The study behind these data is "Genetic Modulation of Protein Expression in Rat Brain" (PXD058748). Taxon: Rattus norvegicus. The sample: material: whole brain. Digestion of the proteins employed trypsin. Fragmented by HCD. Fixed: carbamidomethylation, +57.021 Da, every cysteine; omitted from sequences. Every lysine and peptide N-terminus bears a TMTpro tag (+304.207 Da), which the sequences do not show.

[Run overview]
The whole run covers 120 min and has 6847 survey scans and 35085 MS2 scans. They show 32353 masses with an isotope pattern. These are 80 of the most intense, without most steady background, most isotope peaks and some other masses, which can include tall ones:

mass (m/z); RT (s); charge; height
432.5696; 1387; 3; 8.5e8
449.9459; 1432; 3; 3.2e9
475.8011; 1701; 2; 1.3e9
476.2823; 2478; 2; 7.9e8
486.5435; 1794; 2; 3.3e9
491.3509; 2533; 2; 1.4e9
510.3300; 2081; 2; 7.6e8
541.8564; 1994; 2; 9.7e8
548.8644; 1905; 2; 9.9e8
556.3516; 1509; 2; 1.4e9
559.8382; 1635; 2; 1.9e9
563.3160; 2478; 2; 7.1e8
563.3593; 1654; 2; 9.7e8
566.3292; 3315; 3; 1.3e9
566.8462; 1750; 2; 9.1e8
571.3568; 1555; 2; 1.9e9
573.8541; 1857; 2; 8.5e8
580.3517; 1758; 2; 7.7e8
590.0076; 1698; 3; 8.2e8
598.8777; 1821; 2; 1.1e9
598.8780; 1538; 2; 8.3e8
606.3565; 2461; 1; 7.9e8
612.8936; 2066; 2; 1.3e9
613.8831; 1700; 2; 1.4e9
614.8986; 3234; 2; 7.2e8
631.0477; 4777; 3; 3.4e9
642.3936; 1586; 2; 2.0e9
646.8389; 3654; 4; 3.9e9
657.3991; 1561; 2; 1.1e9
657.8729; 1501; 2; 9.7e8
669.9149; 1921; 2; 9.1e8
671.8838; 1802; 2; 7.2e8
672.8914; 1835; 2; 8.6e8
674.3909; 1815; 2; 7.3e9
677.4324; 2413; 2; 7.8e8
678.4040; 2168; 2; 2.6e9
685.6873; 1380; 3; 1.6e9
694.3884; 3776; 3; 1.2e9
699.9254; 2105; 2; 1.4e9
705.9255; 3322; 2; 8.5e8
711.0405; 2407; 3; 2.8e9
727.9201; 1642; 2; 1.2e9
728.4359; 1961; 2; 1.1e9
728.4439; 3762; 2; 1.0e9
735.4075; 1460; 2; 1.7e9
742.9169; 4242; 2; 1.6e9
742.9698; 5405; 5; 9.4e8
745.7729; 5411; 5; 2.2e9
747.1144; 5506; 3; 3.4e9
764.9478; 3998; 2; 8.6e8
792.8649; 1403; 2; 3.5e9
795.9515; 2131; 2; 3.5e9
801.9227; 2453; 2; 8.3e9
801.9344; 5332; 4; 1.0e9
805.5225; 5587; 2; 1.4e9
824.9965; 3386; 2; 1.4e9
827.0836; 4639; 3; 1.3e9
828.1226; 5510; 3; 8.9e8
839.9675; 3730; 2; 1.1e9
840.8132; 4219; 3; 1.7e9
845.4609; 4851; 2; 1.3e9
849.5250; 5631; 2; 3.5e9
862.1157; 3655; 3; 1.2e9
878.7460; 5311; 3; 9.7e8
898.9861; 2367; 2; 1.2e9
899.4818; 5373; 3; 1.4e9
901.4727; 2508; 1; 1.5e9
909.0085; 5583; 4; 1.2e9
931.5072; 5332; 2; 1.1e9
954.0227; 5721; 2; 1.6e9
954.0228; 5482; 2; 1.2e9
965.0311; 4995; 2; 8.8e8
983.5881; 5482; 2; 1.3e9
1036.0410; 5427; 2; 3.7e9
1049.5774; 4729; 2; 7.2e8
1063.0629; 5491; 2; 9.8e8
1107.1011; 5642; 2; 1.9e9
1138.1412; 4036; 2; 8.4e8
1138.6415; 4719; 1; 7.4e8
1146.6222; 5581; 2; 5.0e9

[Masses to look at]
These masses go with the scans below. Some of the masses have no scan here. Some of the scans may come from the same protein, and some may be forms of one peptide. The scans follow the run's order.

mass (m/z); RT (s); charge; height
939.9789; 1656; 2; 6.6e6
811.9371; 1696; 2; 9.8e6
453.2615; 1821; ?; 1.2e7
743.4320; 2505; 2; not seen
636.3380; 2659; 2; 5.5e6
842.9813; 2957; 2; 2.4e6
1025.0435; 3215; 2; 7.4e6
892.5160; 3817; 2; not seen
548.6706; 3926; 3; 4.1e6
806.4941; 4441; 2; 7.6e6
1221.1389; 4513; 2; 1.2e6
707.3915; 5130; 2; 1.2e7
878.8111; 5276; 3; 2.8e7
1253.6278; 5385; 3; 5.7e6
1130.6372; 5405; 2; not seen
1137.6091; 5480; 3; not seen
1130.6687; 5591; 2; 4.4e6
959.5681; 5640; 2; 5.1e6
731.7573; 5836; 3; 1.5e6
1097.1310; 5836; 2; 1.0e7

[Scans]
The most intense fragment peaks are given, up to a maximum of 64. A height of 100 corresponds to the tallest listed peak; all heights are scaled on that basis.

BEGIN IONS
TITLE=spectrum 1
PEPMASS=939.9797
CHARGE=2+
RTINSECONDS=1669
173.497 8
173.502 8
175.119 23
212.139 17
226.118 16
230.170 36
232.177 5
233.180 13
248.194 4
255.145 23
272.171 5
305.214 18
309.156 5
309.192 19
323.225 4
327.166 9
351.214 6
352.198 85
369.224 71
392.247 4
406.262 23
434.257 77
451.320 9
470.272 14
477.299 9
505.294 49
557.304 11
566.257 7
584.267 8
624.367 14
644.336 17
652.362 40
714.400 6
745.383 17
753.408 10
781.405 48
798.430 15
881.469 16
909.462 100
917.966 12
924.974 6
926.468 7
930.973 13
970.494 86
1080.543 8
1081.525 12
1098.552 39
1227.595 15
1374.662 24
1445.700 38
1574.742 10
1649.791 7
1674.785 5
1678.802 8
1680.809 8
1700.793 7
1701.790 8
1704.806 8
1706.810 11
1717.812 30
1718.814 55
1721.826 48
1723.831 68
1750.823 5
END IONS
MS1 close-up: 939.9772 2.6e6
Fragment ions: b5 at 909.46, y9 at 970.49, y3-NH3 at 352.20, b1 at 434.26, y3 at 369.22, b2 at 505.29, b4 at 781.41, b3 at 652.36, y10 at 1098.55, y13 at 1445.70, y12 at 1374.66, y1 at 175.12, y2-NH3 at 255.15, a1 at 406.26, tag ion at 305.21, y7 at 745.38, y6 at 644.34, a5 at 881.47, internal QP at 226.12, y11 at 1227.60, y4 at 470.27, a3 at 624.37, p-H2O²⁺ at 930.97, y10-NH3 at 1081.53, y5 at 557.30, a4 at 753.41, internal PQT at 327.17, a2 at 477.30, y10-H2O at 1080.54, y3-H2O at 351.21, internal PQT-H2O at 309.16, y2 at 272.17
Best hit: EAFEQPQTSSTPPR - 99%
From: mitogen-activated protein kinase kinase (Map2k6, A0ABK0M3C5)

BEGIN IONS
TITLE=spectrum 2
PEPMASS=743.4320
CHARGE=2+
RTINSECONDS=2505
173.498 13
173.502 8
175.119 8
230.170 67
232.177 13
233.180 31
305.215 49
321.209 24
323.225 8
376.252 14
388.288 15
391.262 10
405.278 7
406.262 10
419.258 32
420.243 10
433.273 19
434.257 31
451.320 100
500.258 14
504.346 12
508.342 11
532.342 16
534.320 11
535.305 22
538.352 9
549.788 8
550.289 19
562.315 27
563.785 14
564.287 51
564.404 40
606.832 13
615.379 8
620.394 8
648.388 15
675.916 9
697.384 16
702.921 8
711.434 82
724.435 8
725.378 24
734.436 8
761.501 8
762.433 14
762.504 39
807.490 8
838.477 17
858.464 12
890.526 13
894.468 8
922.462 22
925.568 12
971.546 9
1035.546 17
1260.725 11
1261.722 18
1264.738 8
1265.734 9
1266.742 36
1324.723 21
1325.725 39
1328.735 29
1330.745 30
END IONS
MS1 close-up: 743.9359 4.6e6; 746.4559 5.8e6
Fragment ions: y1 at 451.32, tag ion at 305.22, y2 at 564.40, b1 at 434.26, b5 at 922.46, b2 at 535.31, y4 at 838.48, b6 at 1035.55, b3 at 648.39, b4 at 762.43, a1 at 406.26, a4 at 734.44, a5 at 894.47, a3 at 620.39, y3 at 724.44
Best hit: ETINCLK - 98%
From: YEATS domain-containing protein 4 (Yeats4, A6IGR9)

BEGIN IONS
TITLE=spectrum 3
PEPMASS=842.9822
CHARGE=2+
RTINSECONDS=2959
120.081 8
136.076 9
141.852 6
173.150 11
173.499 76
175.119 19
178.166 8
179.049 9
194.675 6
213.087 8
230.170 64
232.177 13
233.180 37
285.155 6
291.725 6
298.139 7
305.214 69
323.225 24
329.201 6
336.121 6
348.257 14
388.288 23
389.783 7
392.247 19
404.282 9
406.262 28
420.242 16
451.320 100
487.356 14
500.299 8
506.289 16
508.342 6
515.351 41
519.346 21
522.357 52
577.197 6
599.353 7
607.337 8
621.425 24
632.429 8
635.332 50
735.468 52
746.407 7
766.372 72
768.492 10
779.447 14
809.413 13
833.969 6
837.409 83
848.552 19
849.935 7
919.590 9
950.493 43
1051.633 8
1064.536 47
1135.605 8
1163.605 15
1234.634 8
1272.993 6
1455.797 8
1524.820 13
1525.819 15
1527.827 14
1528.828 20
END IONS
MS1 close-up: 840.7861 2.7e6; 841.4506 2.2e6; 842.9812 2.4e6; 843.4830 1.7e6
Fragment ions: y1 at 451.32, b5 at 837.41, b4 at 766.37, tag ion at 305.21, y4 at 735.47, y2 at 522.36, b3 at 635.33, b7 at 1064.54, b6 at 950.49, y3 at 621.43, b1 at 392.25, y5 at 848.55, b2 at 506.29, b8 at 1163.61, a5 at 809.41, y6 at 919.59, a8 at 1135.61, b9 at 1234.63, a3 at 607.34, p-H2O²⁺ at 833.97, internal NVA at 285.16
Best hit: SNEMAINVAK - 99%
From: tRNA (guanine(27)-N(2))-dimethyltransferase (Trmt1l, Q496Z9)

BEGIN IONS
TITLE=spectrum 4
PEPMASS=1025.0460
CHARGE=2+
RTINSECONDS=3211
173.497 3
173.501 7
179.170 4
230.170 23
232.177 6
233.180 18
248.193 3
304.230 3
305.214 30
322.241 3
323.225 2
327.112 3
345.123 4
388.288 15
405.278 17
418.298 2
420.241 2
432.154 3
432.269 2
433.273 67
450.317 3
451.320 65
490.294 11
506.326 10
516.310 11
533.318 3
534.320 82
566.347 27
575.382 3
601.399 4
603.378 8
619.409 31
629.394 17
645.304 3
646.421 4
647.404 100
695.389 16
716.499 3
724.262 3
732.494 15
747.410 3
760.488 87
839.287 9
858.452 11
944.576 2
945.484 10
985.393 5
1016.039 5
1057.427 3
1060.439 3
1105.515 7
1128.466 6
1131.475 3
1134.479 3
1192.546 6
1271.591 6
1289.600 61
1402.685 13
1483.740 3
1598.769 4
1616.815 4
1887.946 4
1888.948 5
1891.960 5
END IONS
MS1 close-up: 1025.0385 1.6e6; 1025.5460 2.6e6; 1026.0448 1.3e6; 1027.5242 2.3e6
Fragment ions: b3 at 647.40, b4 at 760.49, b2 at 534.32, b1 at 433.27, y1 at 451.32, y8 at 1289.60, a3 at 619.41, tag ion at 305.21, y2 at 566.35, a1 at 405.28, b3-H2O at 629.39, y3 at 695.39, a4 at 732.49, y9 at 1402.69, b2-H2O at 516.31, y4 at 858.45, y5 at 945.48, a2 at 506.33, y6 at 1105.52, y8-H2O at 1271.59, y7 at 1192.55, p-H2O²⁺ at 1016.04, y11 at 1616.82, b11 at 1598.77, internal PSC at 345.12, y8²⁺ at 645.30, internal PSC-H2O at 327.11, internal PSCS at 432.15, internal PSCSYE at 724.26, b10 at 1483.74, b6 at 944.58
Best hit: QTILPSCSYEDK - 99%
From: GDNF family receptor alpha-2 (Gfra2, O35977)

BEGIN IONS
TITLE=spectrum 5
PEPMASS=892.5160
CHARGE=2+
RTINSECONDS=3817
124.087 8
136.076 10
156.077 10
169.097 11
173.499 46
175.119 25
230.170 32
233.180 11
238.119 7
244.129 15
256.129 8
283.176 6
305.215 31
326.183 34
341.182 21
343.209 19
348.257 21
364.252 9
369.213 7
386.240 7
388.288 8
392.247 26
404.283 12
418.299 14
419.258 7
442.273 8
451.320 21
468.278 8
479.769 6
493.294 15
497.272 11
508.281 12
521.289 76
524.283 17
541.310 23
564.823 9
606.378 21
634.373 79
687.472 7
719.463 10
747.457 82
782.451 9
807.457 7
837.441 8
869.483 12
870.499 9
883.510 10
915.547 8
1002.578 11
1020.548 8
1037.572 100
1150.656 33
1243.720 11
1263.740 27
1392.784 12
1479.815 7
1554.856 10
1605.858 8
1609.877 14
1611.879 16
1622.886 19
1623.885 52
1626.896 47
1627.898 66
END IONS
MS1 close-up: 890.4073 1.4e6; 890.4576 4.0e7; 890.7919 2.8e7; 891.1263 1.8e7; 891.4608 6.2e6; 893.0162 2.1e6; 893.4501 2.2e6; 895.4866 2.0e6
Fragment ions: y10 at 1037.57, b4 at 747.46, b3 at 634.37, b2 at 521.29, y3-NH3 at 326.18, y11 at 1150.66, tag ion at 305.22, y12 at 1263.74, b1 at 392.25, y1 at 175.12, y5 at 541.31, a3 at 606.38, y3 at 343.21, y5-NH3 at 524.28, a2 at 493.29, y13 at 1392.78, y8 at 869.48, internal PA at 169.10, internal PASLQ at 497.27, b7 at 1002.58, b9 at 1243.72, a4 at 719.46, p-H2O²⁺ at 883.51, y7 at 782.45, a1 at 364.25, internal PAS at 256.13, y10-NH3 at 1020.55, b6 at 915.55, internal PAS-H2O at 238.12, internal LPAS at 369.21
Best hit: SEILPASLQPTPAR - 99%
From: Nuclear receptor coactivator (Ncoa1, A0A8I6GLM3)

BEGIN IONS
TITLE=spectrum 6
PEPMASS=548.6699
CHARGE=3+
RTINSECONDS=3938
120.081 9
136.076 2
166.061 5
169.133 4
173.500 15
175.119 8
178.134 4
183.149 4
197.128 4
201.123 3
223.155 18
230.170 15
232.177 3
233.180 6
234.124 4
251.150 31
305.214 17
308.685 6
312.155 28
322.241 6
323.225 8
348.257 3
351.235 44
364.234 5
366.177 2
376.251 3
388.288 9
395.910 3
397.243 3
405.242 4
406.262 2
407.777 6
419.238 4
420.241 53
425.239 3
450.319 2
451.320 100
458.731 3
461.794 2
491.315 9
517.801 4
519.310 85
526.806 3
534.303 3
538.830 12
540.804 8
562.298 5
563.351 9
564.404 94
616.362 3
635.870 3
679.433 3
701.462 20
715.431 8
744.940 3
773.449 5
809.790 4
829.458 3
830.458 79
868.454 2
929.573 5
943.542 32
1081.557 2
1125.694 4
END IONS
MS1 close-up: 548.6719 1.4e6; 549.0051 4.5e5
Fragment ions: y1 at 451.32, y2 at 564.40, b2 at 519.31, b5 at 830.46, b1 at 420.24, y3²⁺ at 351.24, b6 at 943.54, internal LH at 251.15, internal PVD at 312.16, y3 at 701.46, internal LH-CO at 223.16, tag ion at 305.21, a2 at 491.32, y7²⁺ at 563.35, b7²⁺ at 540.80, b4 at 715.43, y4²⁺ at 407.78, internal LHL at 364.23, internal PVDLH at 562.30, y5 at 929.57, internal VP-CO at 169.13, y7 at 1125.69, internal VP at 197.13, b3 at 616.36, internal PVDL at 425.24, internal DLH at 366.18
Best hit: DVPVDLHLK - 99%
From: BBSome complex member BBS2 (Bbs2, Q99MH9)

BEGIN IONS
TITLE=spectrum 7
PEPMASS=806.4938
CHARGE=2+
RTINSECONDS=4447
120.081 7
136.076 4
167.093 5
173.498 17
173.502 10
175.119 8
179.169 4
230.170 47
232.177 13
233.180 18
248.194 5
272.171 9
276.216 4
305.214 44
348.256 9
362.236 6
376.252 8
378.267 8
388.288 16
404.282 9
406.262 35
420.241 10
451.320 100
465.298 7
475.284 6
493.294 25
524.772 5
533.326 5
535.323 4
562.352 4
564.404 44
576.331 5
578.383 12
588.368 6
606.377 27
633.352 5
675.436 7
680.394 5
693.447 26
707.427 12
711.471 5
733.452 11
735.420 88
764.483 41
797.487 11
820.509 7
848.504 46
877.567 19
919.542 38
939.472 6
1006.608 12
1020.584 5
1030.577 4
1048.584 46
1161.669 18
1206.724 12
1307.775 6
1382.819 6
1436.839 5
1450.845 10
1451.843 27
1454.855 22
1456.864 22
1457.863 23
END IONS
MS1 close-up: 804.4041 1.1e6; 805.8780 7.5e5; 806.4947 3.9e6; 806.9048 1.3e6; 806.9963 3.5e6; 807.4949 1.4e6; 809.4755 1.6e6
Fragment ions: y1 at 451.32, b4 at 735.42, b5 at 848.50, b7 at 1048.58, tag ion at 305.21, y2 at 564.40, y4 at 764.48, b6 at 919.54, b1 at 406.26, b3 at 606.38, y3 at 693.45, b2 at 493.29, y5 at 877.57, b8 at 1161.67, y6 at 1006.61, y8 at 1206.72, a3 at 578.38, a4 at 707.43, p-H2O²⁺ at 797.49, a1 at 378.27, a2 at 465.30, a5 at 820.51, y3-H2O at 675.44, b2-H2O at 475.28, b3-H2O at 588.37, a7 at 1020.58, b7-H2O at 1030.58
Best hit: TSLEIAELK - 99%
From: YEATS domain-containing protein 4 (Yeats4, A6IGR9)

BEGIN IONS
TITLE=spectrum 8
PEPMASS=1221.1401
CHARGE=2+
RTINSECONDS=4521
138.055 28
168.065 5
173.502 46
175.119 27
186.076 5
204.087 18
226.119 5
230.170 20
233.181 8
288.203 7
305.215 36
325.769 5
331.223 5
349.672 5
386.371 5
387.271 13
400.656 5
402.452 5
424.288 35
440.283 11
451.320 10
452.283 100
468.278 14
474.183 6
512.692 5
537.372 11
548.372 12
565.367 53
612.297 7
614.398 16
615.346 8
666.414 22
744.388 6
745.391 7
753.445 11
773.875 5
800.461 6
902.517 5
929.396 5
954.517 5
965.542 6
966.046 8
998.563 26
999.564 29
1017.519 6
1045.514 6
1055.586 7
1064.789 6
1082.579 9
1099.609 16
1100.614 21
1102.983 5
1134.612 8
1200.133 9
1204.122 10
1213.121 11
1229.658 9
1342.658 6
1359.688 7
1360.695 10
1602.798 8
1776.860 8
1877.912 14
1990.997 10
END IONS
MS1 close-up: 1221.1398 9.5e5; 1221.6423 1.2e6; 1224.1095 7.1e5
Fragment ions: b1 at 452.28, b2 at 565.37, tag ion at 305.22, a1 at 424.29, y9 iso1 at 999.56, y1 at 175.12, y9 at 998.56, b3 at 666.41, y10 iso1 at 1100.61, y5 at 614.40, y10 at 1099.61, y3 at 387.27, a2 at 537.37, b4 at 753.45, y12 iso1 at 1360.70, b7 at 1082.58, y2 at 288.20, internal PTGEQV at 612.30, y12 at 1359.69, y7 at 800.46, b9 at 1342.66, b6 at 954.52
Best hit: FITSSNQMETPTGEQVVLR - 99%
From: FAD-dependent oxidoreductase domain-containing protein 1 (Foxred1, A6JYJ8)

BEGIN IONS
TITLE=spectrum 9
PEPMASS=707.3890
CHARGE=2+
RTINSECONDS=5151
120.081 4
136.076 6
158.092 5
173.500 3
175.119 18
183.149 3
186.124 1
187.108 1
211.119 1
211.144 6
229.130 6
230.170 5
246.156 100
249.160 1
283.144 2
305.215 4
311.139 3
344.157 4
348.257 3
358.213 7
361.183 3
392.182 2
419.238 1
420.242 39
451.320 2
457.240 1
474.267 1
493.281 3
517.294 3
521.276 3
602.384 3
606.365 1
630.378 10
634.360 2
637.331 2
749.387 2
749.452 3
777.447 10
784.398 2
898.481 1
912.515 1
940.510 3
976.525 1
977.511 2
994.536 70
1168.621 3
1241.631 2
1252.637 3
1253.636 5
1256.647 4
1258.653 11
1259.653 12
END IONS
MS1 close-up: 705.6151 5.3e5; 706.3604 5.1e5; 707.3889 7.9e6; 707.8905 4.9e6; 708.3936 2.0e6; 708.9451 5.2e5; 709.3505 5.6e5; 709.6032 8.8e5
Fragment ions: y2 at 246.16, y8 at 994.54, b1 at 420.24, y1 at 175.12, b3 at 630.38, b4 at 777.45, internal PLF at 358.21, imm Y at 136.08, internal PL at 211.14, y2-NH3 at 229.13, y1-NH3 at 158.09, imm F at 120.08, tag ion at 305.22, y3-NH3 at 344.16, y3 at 361.18, internal PL-CO at 183.15, b5 at 940.51, internal PLFY at 521.28, a3 at 602.38, b7 at 1168.62, b2 at 517.29, internal FY at 311.14, a4 at 749.45, y5 at 637.33, internal PLFYLD at 749.39, internal FY-CO at 283.14, internal YLD at 392.18, y8-NH3 at 977.51, internal PLFYL at 634.36, y6 at 784.40, y8-H2O at 976.53, y4-NH3 at 457.24, y4 at 474.27, a5 at 912.52
Best hit: DPLFYLDAR - 99%
From: Arachidonate--CoA ligase (Slc27a4, A6JTS4)

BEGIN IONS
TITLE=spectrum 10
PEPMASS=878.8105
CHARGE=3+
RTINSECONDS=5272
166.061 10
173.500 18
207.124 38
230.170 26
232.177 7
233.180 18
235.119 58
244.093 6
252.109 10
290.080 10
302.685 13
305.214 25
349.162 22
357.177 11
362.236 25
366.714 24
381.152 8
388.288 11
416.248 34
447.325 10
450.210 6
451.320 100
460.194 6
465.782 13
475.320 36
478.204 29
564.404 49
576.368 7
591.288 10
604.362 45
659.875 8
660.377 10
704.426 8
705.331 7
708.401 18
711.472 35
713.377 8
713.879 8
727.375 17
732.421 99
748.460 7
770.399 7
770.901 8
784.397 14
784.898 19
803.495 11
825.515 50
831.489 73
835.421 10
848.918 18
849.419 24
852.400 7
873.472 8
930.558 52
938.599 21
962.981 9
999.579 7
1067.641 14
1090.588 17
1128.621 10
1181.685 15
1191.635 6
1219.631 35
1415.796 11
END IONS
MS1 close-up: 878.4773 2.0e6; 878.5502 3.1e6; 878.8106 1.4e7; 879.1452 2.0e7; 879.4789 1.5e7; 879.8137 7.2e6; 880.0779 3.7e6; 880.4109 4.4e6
Fragment ions: y1 at 451.32, b4 at 732.42, b5 at 831.49, internal PH at 235.12, b6 at 930.56, y4 at 825.52, y2 at 564.40, b3 at 604.36, internal PH-CO at 207.12, b2 at 475.32, b8 at 1219.63, y3 at 711.47, internal EPHN at 478.20, b1 at 362.24, tag ion at 305.21, b12²⁺ iso1 at 849.42, internal PHN at 349.16, y5 at 938.60, b11²⁺ iso1 at 784.90, b12²⁺ at 848.92, y9²⁺ at 708.40, b7 at 1090.59, b10²⁺ at 727.38, y7 at 1181.69, b11²⁺ at 784.40, y6 at 1067.64, a5 at 803.50, internal EQV at 357.18, y9 at 1415.80, a2 at 447.33, internal CE at 290.08, y8²⁺ iso1 at 660.38, internal PHNEI at 591.29, internal HN at 252.11, y8²⁺ at 659.88, a4 at 704.43, internal HNE at 381.15, a3 at 576.37, internal PHNEIN at 705.33, internal NE at 244.09, a8 at 1191.64
Best hit: GLEQVVCEPHNEINFLK - 99%
From: Integrin subunit alpha 6 (Itga6, A0ABK0LL92)

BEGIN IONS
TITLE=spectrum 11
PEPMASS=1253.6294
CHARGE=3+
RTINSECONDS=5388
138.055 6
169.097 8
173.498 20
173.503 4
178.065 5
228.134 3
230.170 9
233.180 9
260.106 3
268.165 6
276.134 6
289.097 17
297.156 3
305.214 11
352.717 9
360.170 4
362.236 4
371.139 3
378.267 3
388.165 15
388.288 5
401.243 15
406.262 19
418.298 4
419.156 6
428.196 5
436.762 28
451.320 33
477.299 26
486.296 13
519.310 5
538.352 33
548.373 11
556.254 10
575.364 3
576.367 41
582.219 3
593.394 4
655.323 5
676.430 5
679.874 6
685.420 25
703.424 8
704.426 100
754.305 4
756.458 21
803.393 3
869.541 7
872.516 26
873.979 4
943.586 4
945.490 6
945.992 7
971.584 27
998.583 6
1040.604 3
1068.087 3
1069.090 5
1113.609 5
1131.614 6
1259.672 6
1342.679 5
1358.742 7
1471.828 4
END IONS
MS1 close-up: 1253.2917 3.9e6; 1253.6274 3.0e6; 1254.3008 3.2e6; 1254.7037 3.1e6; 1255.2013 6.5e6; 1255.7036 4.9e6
Fragment ions: b4 at 704.43, b3 at 576.37, y2 at 538.35, y1 at 451.32, b7 at 971.58, b2 at 477.30, b6 at 872.52, y3 at 685.42, y4 at 756.46, b1 at 406.26, internal CQ at 289.10, internal VCQ at 388.17, a3 at 548.37, tag ion at 305.21, internal PAVCQ at 556.25, internal PA at 169.10, y5 at 869.54, b10 at 1358.74, b8 at 1131.61, internal PAV at 268.17, b9 at 1259.67, y6 at 998.58, y7 at 1113.61, y9 at 1342.68, a4 at 676.43, internal PAVCQV at 655.32, internal PAVC at 428.20, b11 at 1471.83, a7 at 943.59, internal VQ at 228.13, internal VC at 260.11, internal QPA at 297.16, a1 at 378.27
Best hit: TAVQPAVCQVIGM(ox)YDYTAQNDDELAFSK - 90%
From: Intersectin-1 (Itsn1, Q9WVE9)

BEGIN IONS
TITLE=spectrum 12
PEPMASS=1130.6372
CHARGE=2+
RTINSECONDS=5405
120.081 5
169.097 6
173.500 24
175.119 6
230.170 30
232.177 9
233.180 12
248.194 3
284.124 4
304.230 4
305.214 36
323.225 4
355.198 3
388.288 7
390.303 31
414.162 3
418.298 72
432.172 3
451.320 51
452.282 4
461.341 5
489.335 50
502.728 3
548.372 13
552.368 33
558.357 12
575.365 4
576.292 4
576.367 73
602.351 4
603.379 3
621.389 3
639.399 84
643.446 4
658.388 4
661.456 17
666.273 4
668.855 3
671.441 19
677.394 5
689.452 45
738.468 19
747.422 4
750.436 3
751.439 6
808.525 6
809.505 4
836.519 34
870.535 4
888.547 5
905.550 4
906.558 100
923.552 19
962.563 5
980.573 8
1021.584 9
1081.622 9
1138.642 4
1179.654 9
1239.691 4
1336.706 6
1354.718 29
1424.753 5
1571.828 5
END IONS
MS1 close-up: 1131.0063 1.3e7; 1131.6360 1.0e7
Fragment ions: y6 at 906.56, y3 at 639.40, b3 at 576.37, b1 at 418.30, y1 at 451.32, b2 at 489.34, b4 at 689.45, tag ion at 305.21, b5 at 836.52, y2 at 552.37, a1 at 390.30, b11 at 1354.72, b6 at 923.55, b4-H2O at 671.44, y4 at 738.47, a4 at 661.46, a3 at 548.37, b3-H2O at 558.36, b8 at 1081.62, y9 at 1179.65, y7 at 1021.58, b7 at 980.57, b11-H2O at 1336.71, a5 at 808.53, internal PA at 169.10, y13 at 1571.83, y6-H2O at 888.55, b7-H2O at 962.56, y12 at 1424.75, imm F at 120.08, a2 at 461.34, b6-H2O at 905.55, b9 at 1138.64, internal DPA at 284.12, y5 at 809.51, b10 at 1239.69, internal PAVS at 355.20, y3-H2O at 621.39
Best hit: LASIFSGTGTDPAVSTK - 99%
From: GDNF family receptor alpha-2 (Gfra2, O35977)

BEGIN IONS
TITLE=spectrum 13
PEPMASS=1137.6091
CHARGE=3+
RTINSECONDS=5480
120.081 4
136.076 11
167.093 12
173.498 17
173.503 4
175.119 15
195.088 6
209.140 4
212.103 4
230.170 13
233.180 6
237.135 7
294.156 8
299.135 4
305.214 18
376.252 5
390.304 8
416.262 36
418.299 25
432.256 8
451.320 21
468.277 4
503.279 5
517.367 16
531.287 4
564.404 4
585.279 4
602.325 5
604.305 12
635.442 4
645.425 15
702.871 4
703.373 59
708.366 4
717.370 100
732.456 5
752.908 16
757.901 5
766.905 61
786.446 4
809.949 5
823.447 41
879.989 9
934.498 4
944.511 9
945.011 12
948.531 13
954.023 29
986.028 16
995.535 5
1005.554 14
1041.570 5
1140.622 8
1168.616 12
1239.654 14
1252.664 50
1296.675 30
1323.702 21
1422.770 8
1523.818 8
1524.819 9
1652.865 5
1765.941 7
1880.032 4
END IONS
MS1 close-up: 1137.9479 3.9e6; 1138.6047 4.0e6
Fragment ions: b11²⁺ at 717.37, b12²⁺ at 766.91, y14-NH3²⁺ at 703.37, y12 at 1252.66, b13²⁺ at 823.45, y3 at 416.26, b10 at 1296.68, b1 at 418.30, y13 at 1323.70, tag ion at 305.21, b2 at 517.37, b16-H2O²⁺ at 986.03, b3 at 645.43, y1 at 175.12, b7 at 1005.55, b9 at 1239.65, b6 at 948.53, b8 at 1168.62, b15²⁺ iso1 at 945.01, internal GH-CO at 167.09, imm Y at 136.08, b14²⁺ at 879.99, b15²⁺ at 944.51, y15 iso1 at 1524.82, a1 at 390.30, internal GHV at 294.16, y14 at 1422.77, y15 at 1523.82, a8 at 1140.62, internal HV at 237.14, y17 at 1765.94, internal GH at 195.09, b4 at 732.46, b12-H2O²⁺ at 757.90, y10 at 1041.57, y16 at 1652.87, y5 at 602.33, y4 at 531.29, internal PNS at 299.14, internal PN at 212.10, y7 at 786.45, b11-H2O²⁺ at 708.37, internal HV-CO at 209.14
Best hit: LVQSTDGYAGHVIIETVAPNSPAAIADLQR - 99%
From: PDZ domain-containing protein 8 (Pdzd8, D3ZXY2)

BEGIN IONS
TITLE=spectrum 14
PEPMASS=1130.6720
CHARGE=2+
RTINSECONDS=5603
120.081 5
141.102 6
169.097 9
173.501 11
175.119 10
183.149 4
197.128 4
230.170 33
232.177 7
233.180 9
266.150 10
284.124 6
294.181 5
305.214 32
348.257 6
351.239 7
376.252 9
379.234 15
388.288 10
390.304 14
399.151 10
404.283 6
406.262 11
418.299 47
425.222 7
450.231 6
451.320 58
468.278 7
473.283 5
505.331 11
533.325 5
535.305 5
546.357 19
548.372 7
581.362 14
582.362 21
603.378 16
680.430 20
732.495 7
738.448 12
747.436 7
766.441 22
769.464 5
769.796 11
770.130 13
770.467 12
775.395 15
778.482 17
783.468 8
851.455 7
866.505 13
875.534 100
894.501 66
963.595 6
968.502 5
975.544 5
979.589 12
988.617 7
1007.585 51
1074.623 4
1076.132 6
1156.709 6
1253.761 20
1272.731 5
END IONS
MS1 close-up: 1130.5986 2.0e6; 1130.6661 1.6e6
Fragment ions: y5 at 875.53, b5 at 894.50, y1 at 451.32, b6 at 1007.59, b1 at 418.30, tag ion at 305.21, b4 at 766.44, y2 at 582.36, y9 at 1253.76, b2 at 546.36, y4 at 778.48, b3 at 603.38, internal LPPA at 379.23, a1 at 390.30, a5 at 866.51, a4 at 738.45, a6 at 979.59, internal PPA at 266.15, internal PA at 169.10, internal PPVM at 425.22, y6 at 988.62, internal PA-CO at 141.10, y8 at 1156.71, b9 at 1272.73, internal PPV at 294.18, internal PV at 197.13
Best hit: LQGYQLPPALPPVMK - 99%
From: Intersectin-1 (Itsn1, Q9WVE9)

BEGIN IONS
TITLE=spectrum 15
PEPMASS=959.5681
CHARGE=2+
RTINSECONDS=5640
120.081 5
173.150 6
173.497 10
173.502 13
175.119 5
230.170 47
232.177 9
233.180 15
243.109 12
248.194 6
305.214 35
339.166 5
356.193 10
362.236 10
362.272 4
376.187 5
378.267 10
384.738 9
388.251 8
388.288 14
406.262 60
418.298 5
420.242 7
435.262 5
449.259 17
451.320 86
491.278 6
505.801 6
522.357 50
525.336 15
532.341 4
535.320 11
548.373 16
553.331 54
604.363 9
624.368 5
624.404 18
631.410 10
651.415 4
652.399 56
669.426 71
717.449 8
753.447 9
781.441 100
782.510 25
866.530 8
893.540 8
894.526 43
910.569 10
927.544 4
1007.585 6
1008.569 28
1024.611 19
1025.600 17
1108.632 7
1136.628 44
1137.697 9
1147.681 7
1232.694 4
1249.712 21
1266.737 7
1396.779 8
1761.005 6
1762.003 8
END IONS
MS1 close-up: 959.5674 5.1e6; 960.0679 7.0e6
Fragment ions: b4 at 781.44, y1 at 451.32, y3 at 669.43, b1 at 406.26, b3 at 652.40, b2 at 553.33, y2 at 522.36, b7 at 1136.63, b5 at 894.53, tag ion at 305.21, b6 at 1008.57, y4 at 782.51, b8 at 1249.71, y6 at 1024.61, a3 at 624.40, a2 at 525.34, internal NQ at 243.11, b2-H2O at 535.32, a1 at 378.27, internal INQ at 356.19, y5 at 910.57, a4 at 753.45, y7 at 1137.70, y5-NH3 at 893.54, b9 at 1396.78, a5 at 866.53, a7 at 1108.63, y8 at 1266.74, y6-NH3 at 1007.59, internal FVE at 376.19, imm F at 120.08, b8-NH3 at 1232.69, y3-H2O at 651.42
Best hit: TFVEINQIFAK - 99%
From: Solute carrier family 2, facilitated glucose transporter member 5 (Slc2a5, P43427)

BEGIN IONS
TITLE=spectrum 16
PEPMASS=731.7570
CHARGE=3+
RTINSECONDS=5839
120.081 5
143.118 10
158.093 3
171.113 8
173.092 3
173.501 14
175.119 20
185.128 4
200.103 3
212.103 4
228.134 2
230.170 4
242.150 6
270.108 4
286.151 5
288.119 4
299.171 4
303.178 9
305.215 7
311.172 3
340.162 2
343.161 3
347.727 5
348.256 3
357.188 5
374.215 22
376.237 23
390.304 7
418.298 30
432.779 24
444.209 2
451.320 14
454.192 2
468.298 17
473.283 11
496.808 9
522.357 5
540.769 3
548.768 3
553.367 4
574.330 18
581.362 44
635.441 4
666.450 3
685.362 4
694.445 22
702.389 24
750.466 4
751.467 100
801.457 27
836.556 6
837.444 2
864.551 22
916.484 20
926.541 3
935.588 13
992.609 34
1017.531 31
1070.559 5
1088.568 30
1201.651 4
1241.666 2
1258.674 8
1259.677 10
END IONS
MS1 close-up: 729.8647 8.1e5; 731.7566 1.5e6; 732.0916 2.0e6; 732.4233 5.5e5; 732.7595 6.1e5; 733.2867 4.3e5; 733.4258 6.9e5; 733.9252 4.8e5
Fragment ions: b4 at 751.47, b2 at 581.36, b7 at 992.61, y9 at 1017.53, b1 at 418.30, y10 at 1088.57, y7 at 801.46, y6 at 702.39, b5 at 864.55, b3 at 694.45, y3 at 374.22, y1 at 175.12, y8 at 916.48, y5 at 574.33, b6 at 935.59, y4 at 473.28, internal IG-CO at 143.12, y12 iso1 at 1259.68, y2 at 303.18, y12 at 1258.67, internal IG at 171.11, tag ion at 305.22, a1 at 390.30, internal GLA at 242.15, a5 at 836.56, y10-H2O at 1070.56, y3-NH3 at 357.19, y2-NH3 at 286.15, internal ATD-H2O at 270.11, y6-NH3 at 685.36, a2 at 553.37, y11 at 1201.65, internal ATD at 288.12, internal LA at 185.13, internal VAQ at 299.17, internal AT at 173.09, a3 at 666.45, internal AQ at 200.10, internal DVQ at 343.16, y1-NH3 at 158.09, internal VQ at 228.13, internal TDVQ at 444.21
Best hit: LYIGLAGLATDVQTVAQR - 99%
From: Proteasome subunit beta type-3 (Psmb3, P40112)

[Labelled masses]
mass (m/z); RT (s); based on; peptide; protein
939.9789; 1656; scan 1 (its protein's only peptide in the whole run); EAFEQPQTSSTPPR; Map2k6 (rests on one peptide)
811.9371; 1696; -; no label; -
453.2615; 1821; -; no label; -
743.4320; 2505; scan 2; ETINCLK; Yeats4
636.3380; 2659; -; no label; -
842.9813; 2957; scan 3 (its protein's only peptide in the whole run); SNEMAINVAK; Trmt1l (rests on one peptide)
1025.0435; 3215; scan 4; QTILPSCSYEDK; Gfra2
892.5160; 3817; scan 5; SEILPASLQPTPAR; Ncoa1
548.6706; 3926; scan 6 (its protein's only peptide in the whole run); DVPVDLHLK; Bbs2 (rests on one peptide)
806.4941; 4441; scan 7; TSLEIAELK; Yeats4
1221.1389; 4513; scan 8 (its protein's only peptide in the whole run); FITSSNQMETPTGEQVVLR; Foxred1 (rests on one peptide)
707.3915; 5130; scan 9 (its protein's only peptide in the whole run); DPLFYLDAR; Slc27a4 (rests on one peptide)
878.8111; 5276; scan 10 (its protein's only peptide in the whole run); GLEQVVCEPHNEINFLK; Itga6 (rests on one peptide)
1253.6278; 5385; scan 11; TAVQPAVCQVIGM(ox)YDYTAQNDDELAFSK; Itsn1
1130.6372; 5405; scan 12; LASIFSGTGTDPAVSTK; Gfra2
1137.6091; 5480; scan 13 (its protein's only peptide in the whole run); LVQSTDGYAGHVIIETVAPNSPAAIADLQR; Pdzd8 (rests on one peptide)
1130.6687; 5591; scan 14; LQGYQLPPALPPVMK; Itsn1
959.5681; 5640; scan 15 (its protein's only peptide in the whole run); TFVEINQIFAK; Slc2a5 (rests on one peptide)
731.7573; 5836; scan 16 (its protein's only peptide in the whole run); LYIGLAGLATDVQTVAQR; Psmb3 (rests on one peptide)
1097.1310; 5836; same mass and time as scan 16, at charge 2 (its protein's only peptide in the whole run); LYIGLAGLATDVQTVAQR; Psmb3 (rests on one peptide)

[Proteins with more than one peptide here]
- Scans 2 and 7: 2 peptides of YEATS domain-containing protein 4 (Yeats4, A6IGR9). These scans cover residues 190-198 and 206-212 of its 227 residues.
- Scans 4 and 12: 2 peptides of GDNF family receptor alpha-2 (Gfra2, O35977). These scans cover residues 141-157 and 235-246 of its 464 residues.
- Scans 11 and 14: 2 peptides of Intersectin-1 (Itsn1, Q9WVE9). These scans cover residues 89-103 and 1143-1170 of its 1713 residues.